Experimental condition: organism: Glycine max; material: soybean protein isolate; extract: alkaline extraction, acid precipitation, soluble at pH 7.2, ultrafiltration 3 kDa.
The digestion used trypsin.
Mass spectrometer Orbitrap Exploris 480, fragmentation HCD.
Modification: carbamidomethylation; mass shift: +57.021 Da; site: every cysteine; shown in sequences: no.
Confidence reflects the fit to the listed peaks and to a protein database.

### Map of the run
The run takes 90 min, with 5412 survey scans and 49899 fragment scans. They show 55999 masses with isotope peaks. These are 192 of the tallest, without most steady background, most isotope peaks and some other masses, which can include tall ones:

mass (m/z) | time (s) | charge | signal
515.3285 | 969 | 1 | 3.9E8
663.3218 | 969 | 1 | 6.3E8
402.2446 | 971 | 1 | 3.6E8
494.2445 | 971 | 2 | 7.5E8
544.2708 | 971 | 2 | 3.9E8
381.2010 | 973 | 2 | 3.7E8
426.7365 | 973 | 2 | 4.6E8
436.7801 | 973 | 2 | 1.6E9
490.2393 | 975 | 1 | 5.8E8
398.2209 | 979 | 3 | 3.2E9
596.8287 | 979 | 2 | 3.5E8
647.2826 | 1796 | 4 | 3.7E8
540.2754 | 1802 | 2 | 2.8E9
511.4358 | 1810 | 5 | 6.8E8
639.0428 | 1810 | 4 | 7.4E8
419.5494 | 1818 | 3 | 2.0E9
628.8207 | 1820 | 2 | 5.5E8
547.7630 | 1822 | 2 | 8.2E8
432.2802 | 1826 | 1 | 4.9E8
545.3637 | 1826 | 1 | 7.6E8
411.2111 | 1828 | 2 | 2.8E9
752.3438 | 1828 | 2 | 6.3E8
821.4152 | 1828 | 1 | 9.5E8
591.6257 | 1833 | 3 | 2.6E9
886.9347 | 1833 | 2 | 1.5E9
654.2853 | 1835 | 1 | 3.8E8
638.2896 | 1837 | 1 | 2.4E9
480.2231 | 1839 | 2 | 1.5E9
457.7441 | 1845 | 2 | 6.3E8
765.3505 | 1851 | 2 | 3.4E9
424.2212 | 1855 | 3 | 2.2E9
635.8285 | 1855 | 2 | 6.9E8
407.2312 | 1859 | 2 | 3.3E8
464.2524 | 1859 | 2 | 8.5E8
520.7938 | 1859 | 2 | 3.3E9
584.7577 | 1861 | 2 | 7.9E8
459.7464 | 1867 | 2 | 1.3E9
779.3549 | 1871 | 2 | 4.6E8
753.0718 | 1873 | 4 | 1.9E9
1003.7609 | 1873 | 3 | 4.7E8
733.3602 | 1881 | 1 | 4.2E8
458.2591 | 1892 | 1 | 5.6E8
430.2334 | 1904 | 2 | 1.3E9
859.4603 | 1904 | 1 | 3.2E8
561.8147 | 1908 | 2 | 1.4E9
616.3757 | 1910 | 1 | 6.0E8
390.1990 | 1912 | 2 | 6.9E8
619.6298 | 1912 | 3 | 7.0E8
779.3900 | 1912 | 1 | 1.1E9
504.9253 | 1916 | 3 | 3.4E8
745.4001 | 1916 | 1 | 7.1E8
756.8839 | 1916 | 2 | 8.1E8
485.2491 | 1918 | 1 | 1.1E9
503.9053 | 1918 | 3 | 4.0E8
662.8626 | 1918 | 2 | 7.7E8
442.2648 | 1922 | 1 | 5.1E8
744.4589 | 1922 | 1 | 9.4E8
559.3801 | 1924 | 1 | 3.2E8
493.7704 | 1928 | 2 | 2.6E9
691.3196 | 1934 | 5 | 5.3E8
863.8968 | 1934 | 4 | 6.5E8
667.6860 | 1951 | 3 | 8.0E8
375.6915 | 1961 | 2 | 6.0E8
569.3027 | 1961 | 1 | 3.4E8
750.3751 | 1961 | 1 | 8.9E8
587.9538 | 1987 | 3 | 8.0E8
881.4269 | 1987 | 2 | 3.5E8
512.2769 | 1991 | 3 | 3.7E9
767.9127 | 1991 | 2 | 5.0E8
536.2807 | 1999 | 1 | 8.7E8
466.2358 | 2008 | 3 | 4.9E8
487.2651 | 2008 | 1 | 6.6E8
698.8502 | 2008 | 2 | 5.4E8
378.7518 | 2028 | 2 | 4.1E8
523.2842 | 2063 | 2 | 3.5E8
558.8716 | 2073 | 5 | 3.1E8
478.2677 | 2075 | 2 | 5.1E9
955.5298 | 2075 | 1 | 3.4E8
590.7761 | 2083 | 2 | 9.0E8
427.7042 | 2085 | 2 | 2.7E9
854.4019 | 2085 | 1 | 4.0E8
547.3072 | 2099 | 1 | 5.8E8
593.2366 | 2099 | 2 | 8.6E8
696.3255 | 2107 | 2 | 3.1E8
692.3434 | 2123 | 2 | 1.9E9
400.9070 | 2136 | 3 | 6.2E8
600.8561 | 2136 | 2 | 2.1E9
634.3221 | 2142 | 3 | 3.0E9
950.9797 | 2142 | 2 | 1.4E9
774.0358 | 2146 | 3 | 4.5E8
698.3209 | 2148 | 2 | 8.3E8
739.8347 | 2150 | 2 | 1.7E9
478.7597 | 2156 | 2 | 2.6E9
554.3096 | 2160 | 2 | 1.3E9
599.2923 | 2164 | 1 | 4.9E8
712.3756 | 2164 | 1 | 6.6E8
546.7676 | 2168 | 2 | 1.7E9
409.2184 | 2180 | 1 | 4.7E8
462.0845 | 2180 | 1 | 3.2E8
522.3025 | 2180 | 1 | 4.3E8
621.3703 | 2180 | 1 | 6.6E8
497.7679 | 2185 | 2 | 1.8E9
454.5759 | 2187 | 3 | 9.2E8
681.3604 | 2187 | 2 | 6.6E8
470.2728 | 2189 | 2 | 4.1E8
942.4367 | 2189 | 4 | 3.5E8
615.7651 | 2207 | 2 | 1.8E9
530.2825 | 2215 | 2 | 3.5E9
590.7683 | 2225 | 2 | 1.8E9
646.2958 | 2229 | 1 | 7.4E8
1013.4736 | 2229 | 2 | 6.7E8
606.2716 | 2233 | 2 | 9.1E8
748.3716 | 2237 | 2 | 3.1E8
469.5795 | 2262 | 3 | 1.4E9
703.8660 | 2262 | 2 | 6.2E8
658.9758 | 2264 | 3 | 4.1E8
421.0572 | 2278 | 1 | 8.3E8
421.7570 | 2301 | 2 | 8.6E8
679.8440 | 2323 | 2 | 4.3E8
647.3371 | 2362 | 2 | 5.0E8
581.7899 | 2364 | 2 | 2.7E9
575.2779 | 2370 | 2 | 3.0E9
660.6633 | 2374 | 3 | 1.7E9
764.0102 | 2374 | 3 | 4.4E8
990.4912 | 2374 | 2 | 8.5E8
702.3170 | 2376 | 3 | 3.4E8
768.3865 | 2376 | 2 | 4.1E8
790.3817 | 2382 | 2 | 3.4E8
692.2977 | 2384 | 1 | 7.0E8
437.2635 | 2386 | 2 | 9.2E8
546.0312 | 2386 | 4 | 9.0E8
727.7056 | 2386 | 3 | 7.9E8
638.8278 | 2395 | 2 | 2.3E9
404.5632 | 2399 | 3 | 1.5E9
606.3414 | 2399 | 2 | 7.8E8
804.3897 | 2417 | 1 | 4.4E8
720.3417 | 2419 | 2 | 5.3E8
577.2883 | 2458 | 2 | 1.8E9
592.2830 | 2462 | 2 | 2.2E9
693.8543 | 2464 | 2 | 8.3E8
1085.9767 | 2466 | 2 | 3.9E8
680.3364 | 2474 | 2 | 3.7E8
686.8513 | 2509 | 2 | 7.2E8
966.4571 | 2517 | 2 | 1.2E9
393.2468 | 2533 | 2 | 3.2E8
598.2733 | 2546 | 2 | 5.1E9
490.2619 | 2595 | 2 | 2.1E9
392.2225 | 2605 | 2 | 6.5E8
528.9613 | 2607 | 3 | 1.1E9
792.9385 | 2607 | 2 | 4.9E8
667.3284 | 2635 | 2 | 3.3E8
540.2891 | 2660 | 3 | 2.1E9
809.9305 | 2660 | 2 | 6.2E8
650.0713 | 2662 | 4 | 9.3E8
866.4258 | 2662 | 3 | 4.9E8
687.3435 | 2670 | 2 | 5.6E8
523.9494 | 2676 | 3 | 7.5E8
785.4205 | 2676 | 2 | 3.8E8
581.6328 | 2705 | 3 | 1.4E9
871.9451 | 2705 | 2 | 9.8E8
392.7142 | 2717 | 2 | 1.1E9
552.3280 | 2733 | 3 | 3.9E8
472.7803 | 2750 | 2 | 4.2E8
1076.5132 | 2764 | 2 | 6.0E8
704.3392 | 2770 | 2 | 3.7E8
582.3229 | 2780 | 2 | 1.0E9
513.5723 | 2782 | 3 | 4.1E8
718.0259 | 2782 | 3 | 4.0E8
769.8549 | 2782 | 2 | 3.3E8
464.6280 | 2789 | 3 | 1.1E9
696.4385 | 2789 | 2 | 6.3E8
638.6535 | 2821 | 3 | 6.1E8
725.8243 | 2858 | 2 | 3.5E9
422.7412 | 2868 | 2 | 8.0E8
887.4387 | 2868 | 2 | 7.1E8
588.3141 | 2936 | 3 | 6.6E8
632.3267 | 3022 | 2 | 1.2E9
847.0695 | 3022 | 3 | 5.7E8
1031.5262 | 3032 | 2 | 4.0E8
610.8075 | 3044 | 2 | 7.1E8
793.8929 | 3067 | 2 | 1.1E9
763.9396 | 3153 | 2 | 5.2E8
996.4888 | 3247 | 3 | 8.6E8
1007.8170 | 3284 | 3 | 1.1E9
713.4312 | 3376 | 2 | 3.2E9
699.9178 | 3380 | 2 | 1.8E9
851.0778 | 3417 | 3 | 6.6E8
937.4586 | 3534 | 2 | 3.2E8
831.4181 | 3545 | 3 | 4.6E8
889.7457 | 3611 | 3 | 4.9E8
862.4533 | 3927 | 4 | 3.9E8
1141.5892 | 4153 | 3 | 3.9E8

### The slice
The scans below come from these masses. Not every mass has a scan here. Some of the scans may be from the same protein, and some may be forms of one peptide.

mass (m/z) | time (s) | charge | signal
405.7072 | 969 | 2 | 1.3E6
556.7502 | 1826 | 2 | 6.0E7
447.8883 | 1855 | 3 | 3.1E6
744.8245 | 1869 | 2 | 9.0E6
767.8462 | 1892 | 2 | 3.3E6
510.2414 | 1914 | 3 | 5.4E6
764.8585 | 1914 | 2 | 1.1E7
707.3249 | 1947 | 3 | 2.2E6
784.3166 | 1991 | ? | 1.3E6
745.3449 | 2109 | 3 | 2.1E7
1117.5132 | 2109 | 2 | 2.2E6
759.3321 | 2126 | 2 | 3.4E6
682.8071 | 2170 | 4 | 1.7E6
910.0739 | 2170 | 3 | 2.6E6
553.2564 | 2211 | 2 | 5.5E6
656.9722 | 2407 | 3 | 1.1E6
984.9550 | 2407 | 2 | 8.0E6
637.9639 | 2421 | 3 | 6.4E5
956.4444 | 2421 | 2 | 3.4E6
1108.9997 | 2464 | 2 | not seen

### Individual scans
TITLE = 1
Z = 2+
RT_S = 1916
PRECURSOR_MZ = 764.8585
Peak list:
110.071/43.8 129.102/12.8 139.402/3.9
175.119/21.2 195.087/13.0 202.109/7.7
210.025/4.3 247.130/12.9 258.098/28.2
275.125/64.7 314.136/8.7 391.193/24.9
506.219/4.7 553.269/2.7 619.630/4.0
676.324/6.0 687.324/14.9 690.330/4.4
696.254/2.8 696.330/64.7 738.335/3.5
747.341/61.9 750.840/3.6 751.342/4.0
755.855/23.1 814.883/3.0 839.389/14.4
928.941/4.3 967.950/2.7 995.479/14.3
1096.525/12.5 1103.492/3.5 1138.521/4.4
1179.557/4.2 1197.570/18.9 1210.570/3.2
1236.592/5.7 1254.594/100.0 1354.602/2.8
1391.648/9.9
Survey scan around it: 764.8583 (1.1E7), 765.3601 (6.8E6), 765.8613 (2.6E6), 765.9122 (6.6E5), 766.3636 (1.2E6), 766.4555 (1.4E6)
Peak annotations:
175.119  y1
391.193  y3
506.219  y4
676.324  y6
839.389  y7
995.479  y9
1096.525  y10
1197.570  y11
1254.594  y12
1391.648  y13
696.330  y13²⁺
275.125  b2
690.330  b7
1138.521  b11
1354.602  b13
1179.557  y11-H2O
1236.592  y12-H2O
687.324  y13-H2O²⁺
314.136  b3-H2O
247.130  a2
755.855  precursor-H2O²⁺
195.087  internal HG
110.071  immonium H
Best hit: HHGTTGVYGIDTDR (0.99)
Source protein: Dehydrin (GLYMA_09G185500, K7LEQ5)

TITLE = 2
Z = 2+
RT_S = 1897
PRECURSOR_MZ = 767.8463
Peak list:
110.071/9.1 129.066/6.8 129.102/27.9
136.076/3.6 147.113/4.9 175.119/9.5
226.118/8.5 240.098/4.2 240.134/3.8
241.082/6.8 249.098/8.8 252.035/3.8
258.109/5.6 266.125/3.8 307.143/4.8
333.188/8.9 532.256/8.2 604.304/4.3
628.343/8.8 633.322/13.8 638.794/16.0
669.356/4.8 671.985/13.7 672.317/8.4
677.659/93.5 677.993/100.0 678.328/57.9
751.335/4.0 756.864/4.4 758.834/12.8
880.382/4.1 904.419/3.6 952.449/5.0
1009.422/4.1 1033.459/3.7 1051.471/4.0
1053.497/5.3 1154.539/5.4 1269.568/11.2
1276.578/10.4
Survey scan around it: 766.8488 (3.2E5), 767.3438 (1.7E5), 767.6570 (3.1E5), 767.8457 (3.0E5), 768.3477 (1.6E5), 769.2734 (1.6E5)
Peak annotations:
175.119  y1
333.188  y3
604.304  y6
952.449  y9
1053.497  y10
1154.539  y11
1269.568  y12
266.125  b2
249.098  b2-NH3
110.071  immonium H
136.076  immonium Y
Best hit: QHDTTNAYGVDTGR (0.99)
Source protein: Dehydrin (GLYMA_09G185500, K7LEQ5)

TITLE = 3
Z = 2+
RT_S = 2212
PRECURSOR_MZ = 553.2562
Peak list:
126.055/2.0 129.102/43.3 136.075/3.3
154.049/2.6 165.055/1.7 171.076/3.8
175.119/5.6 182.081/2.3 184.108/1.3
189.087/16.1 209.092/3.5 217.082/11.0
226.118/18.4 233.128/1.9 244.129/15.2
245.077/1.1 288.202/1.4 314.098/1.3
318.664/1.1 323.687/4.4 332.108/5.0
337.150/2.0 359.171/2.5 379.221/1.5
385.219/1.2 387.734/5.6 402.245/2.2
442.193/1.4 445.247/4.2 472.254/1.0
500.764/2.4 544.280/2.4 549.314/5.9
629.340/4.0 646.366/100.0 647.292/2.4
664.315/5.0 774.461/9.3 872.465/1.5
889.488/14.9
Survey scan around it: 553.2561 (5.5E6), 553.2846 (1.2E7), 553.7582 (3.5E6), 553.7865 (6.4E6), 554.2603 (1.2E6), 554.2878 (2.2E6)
Peak annotations:
182.081  y1
442.193  y3
664.315  b7
647.292  b7-NH3
136.075  immonium Y
Best hit: QHGNIGGPYY (0.40)
Source protein: Dehydrin (GLYMA_09G185500, K7LEQ5), if the peptide is right

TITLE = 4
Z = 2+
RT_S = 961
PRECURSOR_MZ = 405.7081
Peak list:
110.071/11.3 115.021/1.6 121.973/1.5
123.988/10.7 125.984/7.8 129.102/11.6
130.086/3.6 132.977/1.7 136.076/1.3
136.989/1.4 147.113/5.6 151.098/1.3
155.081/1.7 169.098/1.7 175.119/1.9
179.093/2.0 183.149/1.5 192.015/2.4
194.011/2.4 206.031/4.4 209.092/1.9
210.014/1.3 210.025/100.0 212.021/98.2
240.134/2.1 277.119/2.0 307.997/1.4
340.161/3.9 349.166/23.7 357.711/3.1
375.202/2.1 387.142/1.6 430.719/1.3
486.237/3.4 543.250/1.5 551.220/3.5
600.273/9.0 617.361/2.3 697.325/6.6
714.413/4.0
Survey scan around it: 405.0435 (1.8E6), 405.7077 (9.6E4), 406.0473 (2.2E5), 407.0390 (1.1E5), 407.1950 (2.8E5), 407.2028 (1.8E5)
Peak annotations:
147.113  y1
543.250  y5
600.273  y6
697.325  y7
129.102  y1-H2O
130.086  y1-NH3
340.161  y7-H2O²⁺
183.149  a2
551.220  internal PGGHSD
110.071  immonium H
Best hit: LPGGHSDK (0.95)
Source protein: Dehydrin (GLYMA_09G185500, K7LEQ5)

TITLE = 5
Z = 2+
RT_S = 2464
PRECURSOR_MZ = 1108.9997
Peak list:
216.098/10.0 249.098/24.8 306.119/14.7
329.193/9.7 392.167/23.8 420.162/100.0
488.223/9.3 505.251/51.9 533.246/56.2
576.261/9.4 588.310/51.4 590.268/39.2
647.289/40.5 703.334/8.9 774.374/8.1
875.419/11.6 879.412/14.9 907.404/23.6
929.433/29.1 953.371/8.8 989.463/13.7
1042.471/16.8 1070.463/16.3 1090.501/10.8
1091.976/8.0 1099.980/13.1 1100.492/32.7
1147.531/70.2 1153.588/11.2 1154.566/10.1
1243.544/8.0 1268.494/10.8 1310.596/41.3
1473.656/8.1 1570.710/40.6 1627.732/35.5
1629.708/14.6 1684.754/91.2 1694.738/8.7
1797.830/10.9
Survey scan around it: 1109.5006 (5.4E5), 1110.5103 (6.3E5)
Peak annotations:
329.193  y3
588.310  y6
703.334  y7
774.374  y8
875.419  y9
989.463  y10
1090.501  y11
1147.531  y12
1310.596  y13
1473.656  y14
1570.710  y15
1627.732  y16
1684.754  y17
1797.830  y18
249.098  b2
306.119  b3
420.162  b4
533.246  b5
590.268  b6
647.289  b7
907.404  b9
1070.463  b10
392.167  a4
505.251  a5
879.412  a9
1042.471  a10
1100.492  precursor-NH3²⁺
216.098  internal TN
Best hit: [-17.0265]-QHGNIGGPYYGTNTADTGTGPR (0.99)
Source protein: Dehydrin (GLYMA_09G185500, K7LEQ5)

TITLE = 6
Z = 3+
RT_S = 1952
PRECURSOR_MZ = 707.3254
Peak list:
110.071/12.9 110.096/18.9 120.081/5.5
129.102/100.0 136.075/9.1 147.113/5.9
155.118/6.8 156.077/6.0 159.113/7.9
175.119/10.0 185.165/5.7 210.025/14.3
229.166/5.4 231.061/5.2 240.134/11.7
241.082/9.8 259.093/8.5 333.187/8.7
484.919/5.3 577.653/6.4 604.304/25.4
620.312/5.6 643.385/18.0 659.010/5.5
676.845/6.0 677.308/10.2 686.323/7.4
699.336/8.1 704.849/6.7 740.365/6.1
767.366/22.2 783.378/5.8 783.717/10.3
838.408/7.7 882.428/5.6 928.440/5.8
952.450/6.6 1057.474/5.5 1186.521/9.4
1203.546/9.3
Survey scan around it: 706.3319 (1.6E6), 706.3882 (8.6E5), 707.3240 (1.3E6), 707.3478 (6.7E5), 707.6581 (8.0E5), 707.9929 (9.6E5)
Against scan 2, this peptide measures about 585.28 Da heavier. Recurring here: scan 2's y1, y3, y6 and y9.
Peak annotations:
175.119  y1
333.187  y3
604.304  y6
767.366  y7
838.408  y8
952.450  y9
231.061  b2
677.308  b12²⁺
110.071  immonium H
136.075  immonium Y
Best hit: DDINKQHDTTNAYGVDTGR (0.90)
Source protein: Dehydrin (GLYMA_09G185500, K7LEQ5)

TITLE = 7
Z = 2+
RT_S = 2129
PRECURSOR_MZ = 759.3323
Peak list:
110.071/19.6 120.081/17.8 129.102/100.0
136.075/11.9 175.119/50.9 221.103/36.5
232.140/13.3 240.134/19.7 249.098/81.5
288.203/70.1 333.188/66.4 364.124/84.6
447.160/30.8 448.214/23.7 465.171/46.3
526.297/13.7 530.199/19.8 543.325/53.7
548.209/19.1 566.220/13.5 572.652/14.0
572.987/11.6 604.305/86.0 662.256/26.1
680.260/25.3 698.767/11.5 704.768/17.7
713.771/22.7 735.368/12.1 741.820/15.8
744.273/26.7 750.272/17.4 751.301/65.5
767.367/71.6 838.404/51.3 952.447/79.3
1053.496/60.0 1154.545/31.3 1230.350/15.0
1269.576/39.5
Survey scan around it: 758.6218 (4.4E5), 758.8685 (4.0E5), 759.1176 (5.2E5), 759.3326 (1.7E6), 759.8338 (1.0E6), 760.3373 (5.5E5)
Against scan 2, this peptide measures about 17.03 Da lighter. The peaks in common include scan 2's y1, y3, y6, y9, y10, y11 and y12. Moved by the same mass: that scan's b2 to 249.098.
Peak annotations:
175.119  y1
232.140  y2
333.188  y3
448.214  y4
604.305  y6
767.367  y7
838.404  y8
952.447  y9
1053.496  y10
1154.545  y11
1269.576  y12
249.098  b2
364.124  b3
465.171  b4
566.220  b5
680.260  b6
751.301  b7
447.160  b4-H2O
548.209  b5-H2O
662.256  b6-H2O
221.103  a2
110.071  immonium H
136.075  immonium Y
Best hit: [-17.0265]-QHDTTNAYGVDTGR (0.99)
Source protein: Dehydrin (GLYMA_09G185500, K7LEQ5)

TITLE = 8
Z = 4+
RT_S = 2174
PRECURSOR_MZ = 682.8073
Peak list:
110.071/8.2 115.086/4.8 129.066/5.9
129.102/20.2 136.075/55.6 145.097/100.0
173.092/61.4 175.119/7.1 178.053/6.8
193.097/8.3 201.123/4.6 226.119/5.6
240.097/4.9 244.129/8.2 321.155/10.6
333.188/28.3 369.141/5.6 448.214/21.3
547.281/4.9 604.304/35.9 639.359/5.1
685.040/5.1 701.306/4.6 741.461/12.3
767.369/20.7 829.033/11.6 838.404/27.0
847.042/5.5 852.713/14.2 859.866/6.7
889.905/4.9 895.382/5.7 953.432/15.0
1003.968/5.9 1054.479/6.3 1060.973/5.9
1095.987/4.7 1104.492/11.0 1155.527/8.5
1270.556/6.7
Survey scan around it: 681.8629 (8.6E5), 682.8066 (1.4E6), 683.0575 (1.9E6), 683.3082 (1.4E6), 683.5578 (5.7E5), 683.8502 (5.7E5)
Relative to scan 6, this peptide measures about 608.25 Da heavier. Shared peaks include scan 6's y1, y3, y6, y7 and y8.
Peak annotations:
175.119  y1
333.188  y3
448.214  y4
547.281  y5
604.304  y6
767.369  y7
838.404  y8
953.432  y9
1054.479  y10
1155.527  y11
1270.556  y12
1060.973  y19²⁺
1104.492  y20²⁺
829.033  y23³⁺
852.713  y24³⁺
173.092  b2
244.129  b3
1095.987  y20-NH3²⁺
226.119  b3-H2O
145.097  a2
129.066  internal AG
110.071  immonium H
136.075  immonium Y
Best hit: TAAGGYSDDINKQHDTTN[+0.9840]AYGVDTGR (0.99)
Source protein: Dehydrin (GLYMA_09G185500, K7LEQ5)

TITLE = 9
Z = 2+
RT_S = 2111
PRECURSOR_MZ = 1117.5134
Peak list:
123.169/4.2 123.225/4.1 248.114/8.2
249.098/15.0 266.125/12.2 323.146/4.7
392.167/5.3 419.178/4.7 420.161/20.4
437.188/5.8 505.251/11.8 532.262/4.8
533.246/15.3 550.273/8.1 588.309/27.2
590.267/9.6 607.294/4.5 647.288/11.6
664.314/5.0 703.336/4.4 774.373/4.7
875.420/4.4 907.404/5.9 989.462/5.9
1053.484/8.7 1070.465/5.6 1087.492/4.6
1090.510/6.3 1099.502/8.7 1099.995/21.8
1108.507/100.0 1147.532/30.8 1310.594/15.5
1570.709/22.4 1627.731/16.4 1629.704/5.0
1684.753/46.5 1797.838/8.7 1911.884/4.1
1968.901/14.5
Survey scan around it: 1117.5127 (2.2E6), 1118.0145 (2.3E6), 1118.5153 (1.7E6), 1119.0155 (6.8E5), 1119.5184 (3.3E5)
Against scan 5, this peptide measures about 17.03 Da heavier. Shared peaks include that scan's y10, y11, y12, y13, y15, y16, y17 and y18. Moved by the same mass: that scan's b2 to 266.125, b3 to 323.146, b4 to 437.188, b5 to 550.273, b6 to 607.294.
Peak annotations:
588.309  y6
703.336  y7
774.373  y8
875.420  y9
989.462  y10
1090.510  y11
1147.532  y12
1310.594  y13
1570.709  y15
1627.731  y16
1684.753  y17
1797.838  y18
1911.884  y19
1968.901  y20
1053.484  y21²⁺
266.125  b2
323.146  b3
437.188  b4
550.273  b5
607.294  b6
664.314  b7
1087.492  b10
248.114  b2-H2O
249.098  b2-NH3
419.178  b4-H2O
420.161  b4-NH3
532.262  b5-H2O
533.246  b5-NH3
590.267  b6-NH3
647.288  b7-NH3
907.404  b9-NH3
1070.465  b10-NH3
1629.704  b16-NH3
1108.507  precursor-H2O²⁺
Best hit: QHGNIGGPYYGTNTADTGTGPR (0.99)
Source protein: Dehydrin (GLYMA_09G185500, K7LEQ5)

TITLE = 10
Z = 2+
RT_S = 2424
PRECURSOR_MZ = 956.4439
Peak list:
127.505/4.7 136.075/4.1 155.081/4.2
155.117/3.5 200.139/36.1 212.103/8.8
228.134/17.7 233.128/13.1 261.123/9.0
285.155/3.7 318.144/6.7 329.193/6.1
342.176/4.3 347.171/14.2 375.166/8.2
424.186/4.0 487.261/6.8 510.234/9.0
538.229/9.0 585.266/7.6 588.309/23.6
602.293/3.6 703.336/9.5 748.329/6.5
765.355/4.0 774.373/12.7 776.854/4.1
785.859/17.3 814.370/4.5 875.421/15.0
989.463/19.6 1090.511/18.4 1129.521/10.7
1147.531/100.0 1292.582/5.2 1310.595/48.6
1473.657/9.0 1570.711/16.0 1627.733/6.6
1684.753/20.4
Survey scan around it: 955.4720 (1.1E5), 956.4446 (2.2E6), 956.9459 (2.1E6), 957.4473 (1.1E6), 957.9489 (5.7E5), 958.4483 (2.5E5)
Relative to scan 9, the neutral mass is about 322.14 Da lighter. Shared peaks include that scan's y9, y10, y11, y12, y13, y15, y16 and y17. Shifted by that mass: that scan's b5 to 228.134 (b2 here), b6 to 285.155 (b3 here), b7 to 342.176 (b4 here), b10 to 765.355 (b7 here).
Peak annotations:
329.193  y3
487.261  y5
588.309  y6
703.336  y7
774.373  y8
875.421  y9
989.463  y10
1090.511  y11
1147.531  y12
1310.595  y13
1473.657  y14
1570.711  y15
785.859  y15²⁺
1627.733  y16
814.370  y16²⁺
1684.753  y17
228.134  b2
285.155  b3
342.176  b4
602.293  b6
765.355  b7
1129.521  y12-H2O
1292.582  y13-H2O
776.854  y15-H2O²⁺
585.266  b6-NH3
748.329  b7-NH3
200.139  a2
155.081  internal GP
212.103  internal GGP
233.128  internal PY-CO
261.123  internal PY
318.144  internal GPY
375.166  internal GGPY
424.186  internal PYY
136.075  immonium Y
Best hit: NIGGPYYGTNTADTGTGPR (0.99)
Source protein: Dehydrin (GLYMA_09G185500, K7LEQ5)

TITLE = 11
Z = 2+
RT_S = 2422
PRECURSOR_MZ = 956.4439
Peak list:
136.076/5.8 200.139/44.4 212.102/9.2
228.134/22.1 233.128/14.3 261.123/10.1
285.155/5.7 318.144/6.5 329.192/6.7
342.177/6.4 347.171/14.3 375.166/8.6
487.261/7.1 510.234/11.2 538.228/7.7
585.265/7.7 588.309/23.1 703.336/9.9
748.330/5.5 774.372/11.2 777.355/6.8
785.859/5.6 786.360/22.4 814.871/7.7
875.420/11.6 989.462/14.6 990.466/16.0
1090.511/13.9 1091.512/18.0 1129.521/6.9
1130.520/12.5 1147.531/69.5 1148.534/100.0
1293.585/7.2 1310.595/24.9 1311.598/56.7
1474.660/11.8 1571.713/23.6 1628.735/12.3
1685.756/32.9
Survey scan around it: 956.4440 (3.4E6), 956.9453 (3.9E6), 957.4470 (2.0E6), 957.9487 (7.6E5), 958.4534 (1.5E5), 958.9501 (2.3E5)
The same precursor as scan 10 and at about the same time. Shared peaks include scan 10's y7, y8, y9, y10, y11, y12, y13 and y15²⁺.
Peak annotations:
329.192  y3
487.261  y5
588.309  y6
703.336  y7
774.372  y8
875.420  y9
989.462  y10
1090.511  y11
1147.531  y12
1310.595  y13
785.859  y15²⁺
228.134  b2
285.155  b3
342.177  b4
1129.521  y12-H2O
585.265  b6-NH3
748.330  b7-NH3
200.139  a2
212.102  internal GGP
233.128  internal PY-CO
261.123  internal PY
318.144  internal GPY
375.166  internal GGPY
136.076  immonium Y
990.466  y10 iso1
1091.512  y11 iso1
Best hit: NIGGPYYGTNTADTGTGPR (0.99)
Source protein: Dehydrin (GLYMA_09G185500, K7LEQ5)

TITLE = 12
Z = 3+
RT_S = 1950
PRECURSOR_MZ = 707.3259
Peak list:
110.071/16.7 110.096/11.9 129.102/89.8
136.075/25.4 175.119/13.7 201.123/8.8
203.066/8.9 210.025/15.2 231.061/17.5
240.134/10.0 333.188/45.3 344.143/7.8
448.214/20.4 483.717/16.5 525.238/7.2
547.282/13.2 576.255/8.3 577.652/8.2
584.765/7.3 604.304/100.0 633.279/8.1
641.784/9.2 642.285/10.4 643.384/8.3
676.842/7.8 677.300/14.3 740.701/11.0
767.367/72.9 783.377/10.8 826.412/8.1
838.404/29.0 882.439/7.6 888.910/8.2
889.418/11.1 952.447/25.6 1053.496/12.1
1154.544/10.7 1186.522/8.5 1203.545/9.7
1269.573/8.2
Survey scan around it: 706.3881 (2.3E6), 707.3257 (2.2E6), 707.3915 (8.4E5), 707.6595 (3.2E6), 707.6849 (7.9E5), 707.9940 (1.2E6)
Same precursor as scan 6 and at about the same time. Recurring here: that scan's b2, b12²⁺, y1, y3, y6, y7, y8 and y9.
Peak annotations:
175.119  y1
333.188  y3
448.214  y4
547.282  y5
604.304  y6
767.367  y7
838.404  y8
952.447  y9
1053.496  y10
1154.544  y11
1269.573  y12
888.910  y16²⁺
231.061  b2
344.143  b3
483.717  b8²⁺
584.765  b10²⁺
641.784  b11²⁺
677.300  b12²⁺
525.238  b9-H2O²⁺
576.255  b10-NH3²⁺
203.066  a2
110.071  immonium H
136.075  immonium Y
642.285  b11²⁺ iso1
889.418  y16²⁺ iso1
Best hit: DDINKQHDTTNAYGVDTGR (0.99)
Source protein: Dehydrin (GLYMA_09G185500, K7LEQ5)

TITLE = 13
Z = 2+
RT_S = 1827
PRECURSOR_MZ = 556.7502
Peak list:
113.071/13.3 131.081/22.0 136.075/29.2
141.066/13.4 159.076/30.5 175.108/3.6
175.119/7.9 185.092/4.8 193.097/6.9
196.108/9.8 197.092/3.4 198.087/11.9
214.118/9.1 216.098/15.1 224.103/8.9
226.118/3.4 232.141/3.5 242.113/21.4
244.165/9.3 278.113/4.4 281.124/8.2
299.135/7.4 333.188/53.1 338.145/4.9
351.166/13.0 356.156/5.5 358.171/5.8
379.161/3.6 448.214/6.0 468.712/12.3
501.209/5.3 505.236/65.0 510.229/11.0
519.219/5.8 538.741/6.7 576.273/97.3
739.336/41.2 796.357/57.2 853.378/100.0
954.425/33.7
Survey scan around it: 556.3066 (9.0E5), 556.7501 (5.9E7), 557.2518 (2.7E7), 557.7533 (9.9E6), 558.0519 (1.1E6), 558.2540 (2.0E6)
Peak annotations:
175.119  y1
232.141  y2
333.188  y3
448.214  y4
505.236  y5
576.273  y6
739.336  y7
796.357  y8
853.378  y9
954.425  y10
159.076  b2
468.712  y10-H2O²⁺
141.066  b2-H2O
242.113  b3-H2O
299.135  b4-H2O
356.156  b5-H2O
519.219  b6-H2O
131.081  a2
198.087  internal TGG-H2O
216.098  internal TGG
278.113  internal GGY
379.161  internal TGGY
136.075  immonium Y
Best hit: GTTGGYAGDTGR (0.99)
Source protein: Dehydrin (GLYMA_09G185500, K7LEQ5)

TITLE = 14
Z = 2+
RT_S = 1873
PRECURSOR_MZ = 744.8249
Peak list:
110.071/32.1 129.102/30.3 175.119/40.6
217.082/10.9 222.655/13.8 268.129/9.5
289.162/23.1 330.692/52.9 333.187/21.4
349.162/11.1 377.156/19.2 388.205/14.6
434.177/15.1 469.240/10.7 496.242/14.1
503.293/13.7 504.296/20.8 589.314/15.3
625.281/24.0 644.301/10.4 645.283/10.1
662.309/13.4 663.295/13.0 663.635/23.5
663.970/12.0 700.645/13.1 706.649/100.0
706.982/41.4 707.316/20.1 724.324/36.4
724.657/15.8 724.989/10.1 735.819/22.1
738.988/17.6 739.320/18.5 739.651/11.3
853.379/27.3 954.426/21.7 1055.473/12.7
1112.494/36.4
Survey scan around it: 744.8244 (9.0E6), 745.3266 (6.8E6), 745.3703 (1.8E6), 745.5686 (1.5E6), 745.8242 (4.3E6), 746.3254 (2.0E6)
Against scan 13, the neutral mass is about 376.15 Da heavier. Shared peaks include that scan's y1, y3, y9 and y10.
Peak annotations:
175.119  y1
333.187  y3
853.379  y9
954.426  y10
1055.473  y11
1112.494  y12
625.281  y13²⁺
377.156  b3
434.177  b4
349.162  a3
735.819  precursor-H2O²⁺
110.071  immonium H
Best hit: [-17.0265]-QQHGTTGGYAGDTGR (0.99)
Source protein: Dehydrin (GLYMA_09G185500, K7LEQ5)

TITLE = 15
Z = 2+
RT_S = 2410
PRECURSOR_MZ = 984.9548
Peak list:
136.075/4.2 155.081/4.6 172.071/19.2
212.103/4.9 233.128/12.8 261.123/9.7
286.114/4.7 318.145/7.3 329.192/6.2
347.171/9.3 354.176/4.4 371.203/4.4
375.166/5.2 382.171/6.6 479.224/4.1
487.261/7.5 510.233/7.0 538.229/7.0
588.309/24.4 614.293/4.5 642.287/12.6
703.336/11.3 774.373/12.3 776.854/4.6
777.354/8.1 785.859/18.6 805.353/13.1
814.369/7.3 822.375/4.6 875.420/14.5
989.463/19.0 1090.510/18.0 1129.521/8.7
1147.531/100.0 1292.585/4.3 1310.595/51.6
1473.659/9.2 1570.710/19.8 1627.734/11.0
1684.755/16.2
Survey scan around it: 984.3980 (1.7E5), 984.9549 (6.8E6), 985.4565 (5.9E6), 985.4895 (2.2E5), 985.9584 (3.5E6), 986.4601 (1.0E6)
Against scan 10, this peptide measures about 57.02 Da heavier. The peaks in common include scan 10's y12, y13, y14, y15, y15²⁺, y16, y16²⁺ and y17. Moved by the same mass: scan 10's b7 to 822.375 (b8 here).
Peak annotations:
329.192  y3
487.261  y5
588.309  y6
703.336  y7
774.373  y8
875.420  y9
989.463  y10
1090.510  y11
1147.531  y12
1310.595  y13
1473.659  y14
1570.710  y15
785.859  y15²⁺
1627.734  y16
814.369  y16²⁺
1684.755  y17
172.071  b2
822.375  b8
1129.521  y12-H2O
1292.585  y13-H2O
776.854  y15-H2O²⁺
382.171  b5-NH3
479.224  b6-NH3
642.287  b7-NH3
805.353  b8-NH3
155.081  internal GP
212.103  internal GGP
233.128  internal PY-CO
261.123  internal PY
318.145  internal GPY
375.166  internal GGPY
136.075  immonium Y
777.354  y15-H2O²⁺ iso1
Best hit: GNIGGPYYGTNTADTGTGPR (0.99)
Source protein: Dehydrin (GLYMA_09G185500, K7LEQ5)

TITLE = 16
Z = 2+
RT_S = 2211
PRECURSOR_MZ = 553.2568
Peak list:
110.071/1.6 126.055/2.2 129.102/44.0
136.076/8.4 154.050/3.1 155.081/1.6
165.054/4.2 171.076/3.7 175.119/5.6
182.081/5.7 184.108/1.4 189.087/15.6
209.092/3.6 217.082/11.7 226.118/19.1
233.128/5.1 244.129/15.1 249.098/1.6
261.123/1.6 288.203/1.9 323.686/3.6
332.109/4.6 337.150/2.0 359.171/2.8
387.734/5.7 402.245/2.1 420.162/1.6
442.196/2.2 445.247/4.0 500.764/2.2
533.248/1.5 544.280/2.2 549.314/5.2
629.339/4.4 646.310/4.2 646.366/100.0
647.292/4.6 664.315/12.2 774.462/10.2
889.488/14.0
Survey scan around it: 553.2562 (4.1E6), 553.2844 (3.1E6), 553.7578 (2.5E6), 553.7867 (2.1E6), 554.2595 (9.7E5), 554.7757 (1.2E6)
Relative to scan 9, this peptide measures about 1128.51 Da lighter. Shared peaks include that scan's b7. Moved by the same mass: that scan's y13 to 182.081 (y1 here), y15 to 442.196 (y3 here).
Peak annotations:
182.081  y1
442.196  y3
664.315  b7
249.098  b2-NH3
420.162  b4-NH3
533.248  b5-NH3
646.310  b7-H2O
647.292  b7-NH3
110.071  immonium H
136.076  immonium Y
Best hit: QHGNIGGPYY (0.60)
Source protein: Dehydrin (GLYMA_09G185500, K7LEQ5), if the peptide is right

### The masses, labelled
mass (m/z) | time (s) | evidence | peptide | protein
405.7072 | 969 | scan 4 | LPGGHSDK | Dehydrin (K7LEQ5)
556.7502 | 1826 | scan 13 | GTTGGYAGDTGR | Dehydrin (K7LEQ5)
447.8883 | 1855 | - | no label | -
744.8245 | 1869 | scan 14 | [-17.0265]-QQHGTTGGYAGDTGR | Dehydrin (K7LEQ5)
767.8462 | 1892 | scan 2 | QHDTTNAYGVDTGR | Dehydrin (K7LEQ5)
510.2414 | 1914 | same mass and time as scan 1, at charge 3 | HHGTTGVYGIDTDR | Dehydrin (K7LEQ5)
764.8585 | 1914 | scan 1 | HHGTTGVYGIDTDR | Dehydrin (K7LEQ5)
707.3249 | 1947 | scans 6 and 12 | DDINKQHDTTNAYGVDTGR | Dehydrin (K7LEQ5)
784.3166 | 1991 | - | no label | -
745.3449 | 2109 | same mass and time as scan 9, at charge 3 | QHGNIGGPYYGTNTADTGTGPR | Dehydrin (K7LEQ5)
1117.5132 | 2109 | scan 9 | QHGNIGGPYYGTNTADTGTGPR | Dehydrin (K7LEQ5)
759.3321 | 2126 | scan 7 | [-17.0265]-QHDTTNAYGVDTGR | Dehydrin (K7LEQ5)
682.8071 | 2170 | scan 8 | TAAGGYSDDINKQHDTTN[+0.9840]AYGVDTGR | Dehydrin (K7LEQ5)
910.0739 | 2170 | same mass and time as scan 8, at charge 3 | TAAGGYSDDINKQHDTTN[+0.9840]AYGVDTGR | Dehydrin (K7LEQ5)
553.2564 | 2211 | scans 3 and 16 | QHGNIGGPYY (uncertain) | Dehydrin (K7LEQ5), if the peptide is right
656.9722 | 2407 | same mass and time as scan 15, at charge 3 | GNIGGPYYGTNTADTGTGPR | Dehydrin (K7LEQ5)
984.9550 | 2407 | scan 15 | GNIGGPYYGTNTADTGTGPR | Dehydrin (K7LEQ5)
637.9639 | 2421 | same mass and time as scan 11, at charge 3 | NIGGPYYGTNTADTGTGPR | Dehydrin (K7LEQ5)
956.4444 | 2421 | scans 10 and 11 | NIGGPYYGTNTADTGTGPR | Dehydrin (K7LEQ5)
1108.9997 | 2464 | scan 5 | [-17.0265]-QHGNIGGPYYGTNTADTGTGPR | Dehydrin (K7LEQ5)

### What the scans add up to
- Scans 1, 2, 4, 5, 6, 7, 8, 9, 10, 11, 12, 13, 14 and 15: 10 peptides of Dehydrin (GLYMA_09G185500, K7LEQ5). These scans cover residues 71-96, 124-174 and 246-253 of its 253 residues. Scans 3 and 16 may belong here too.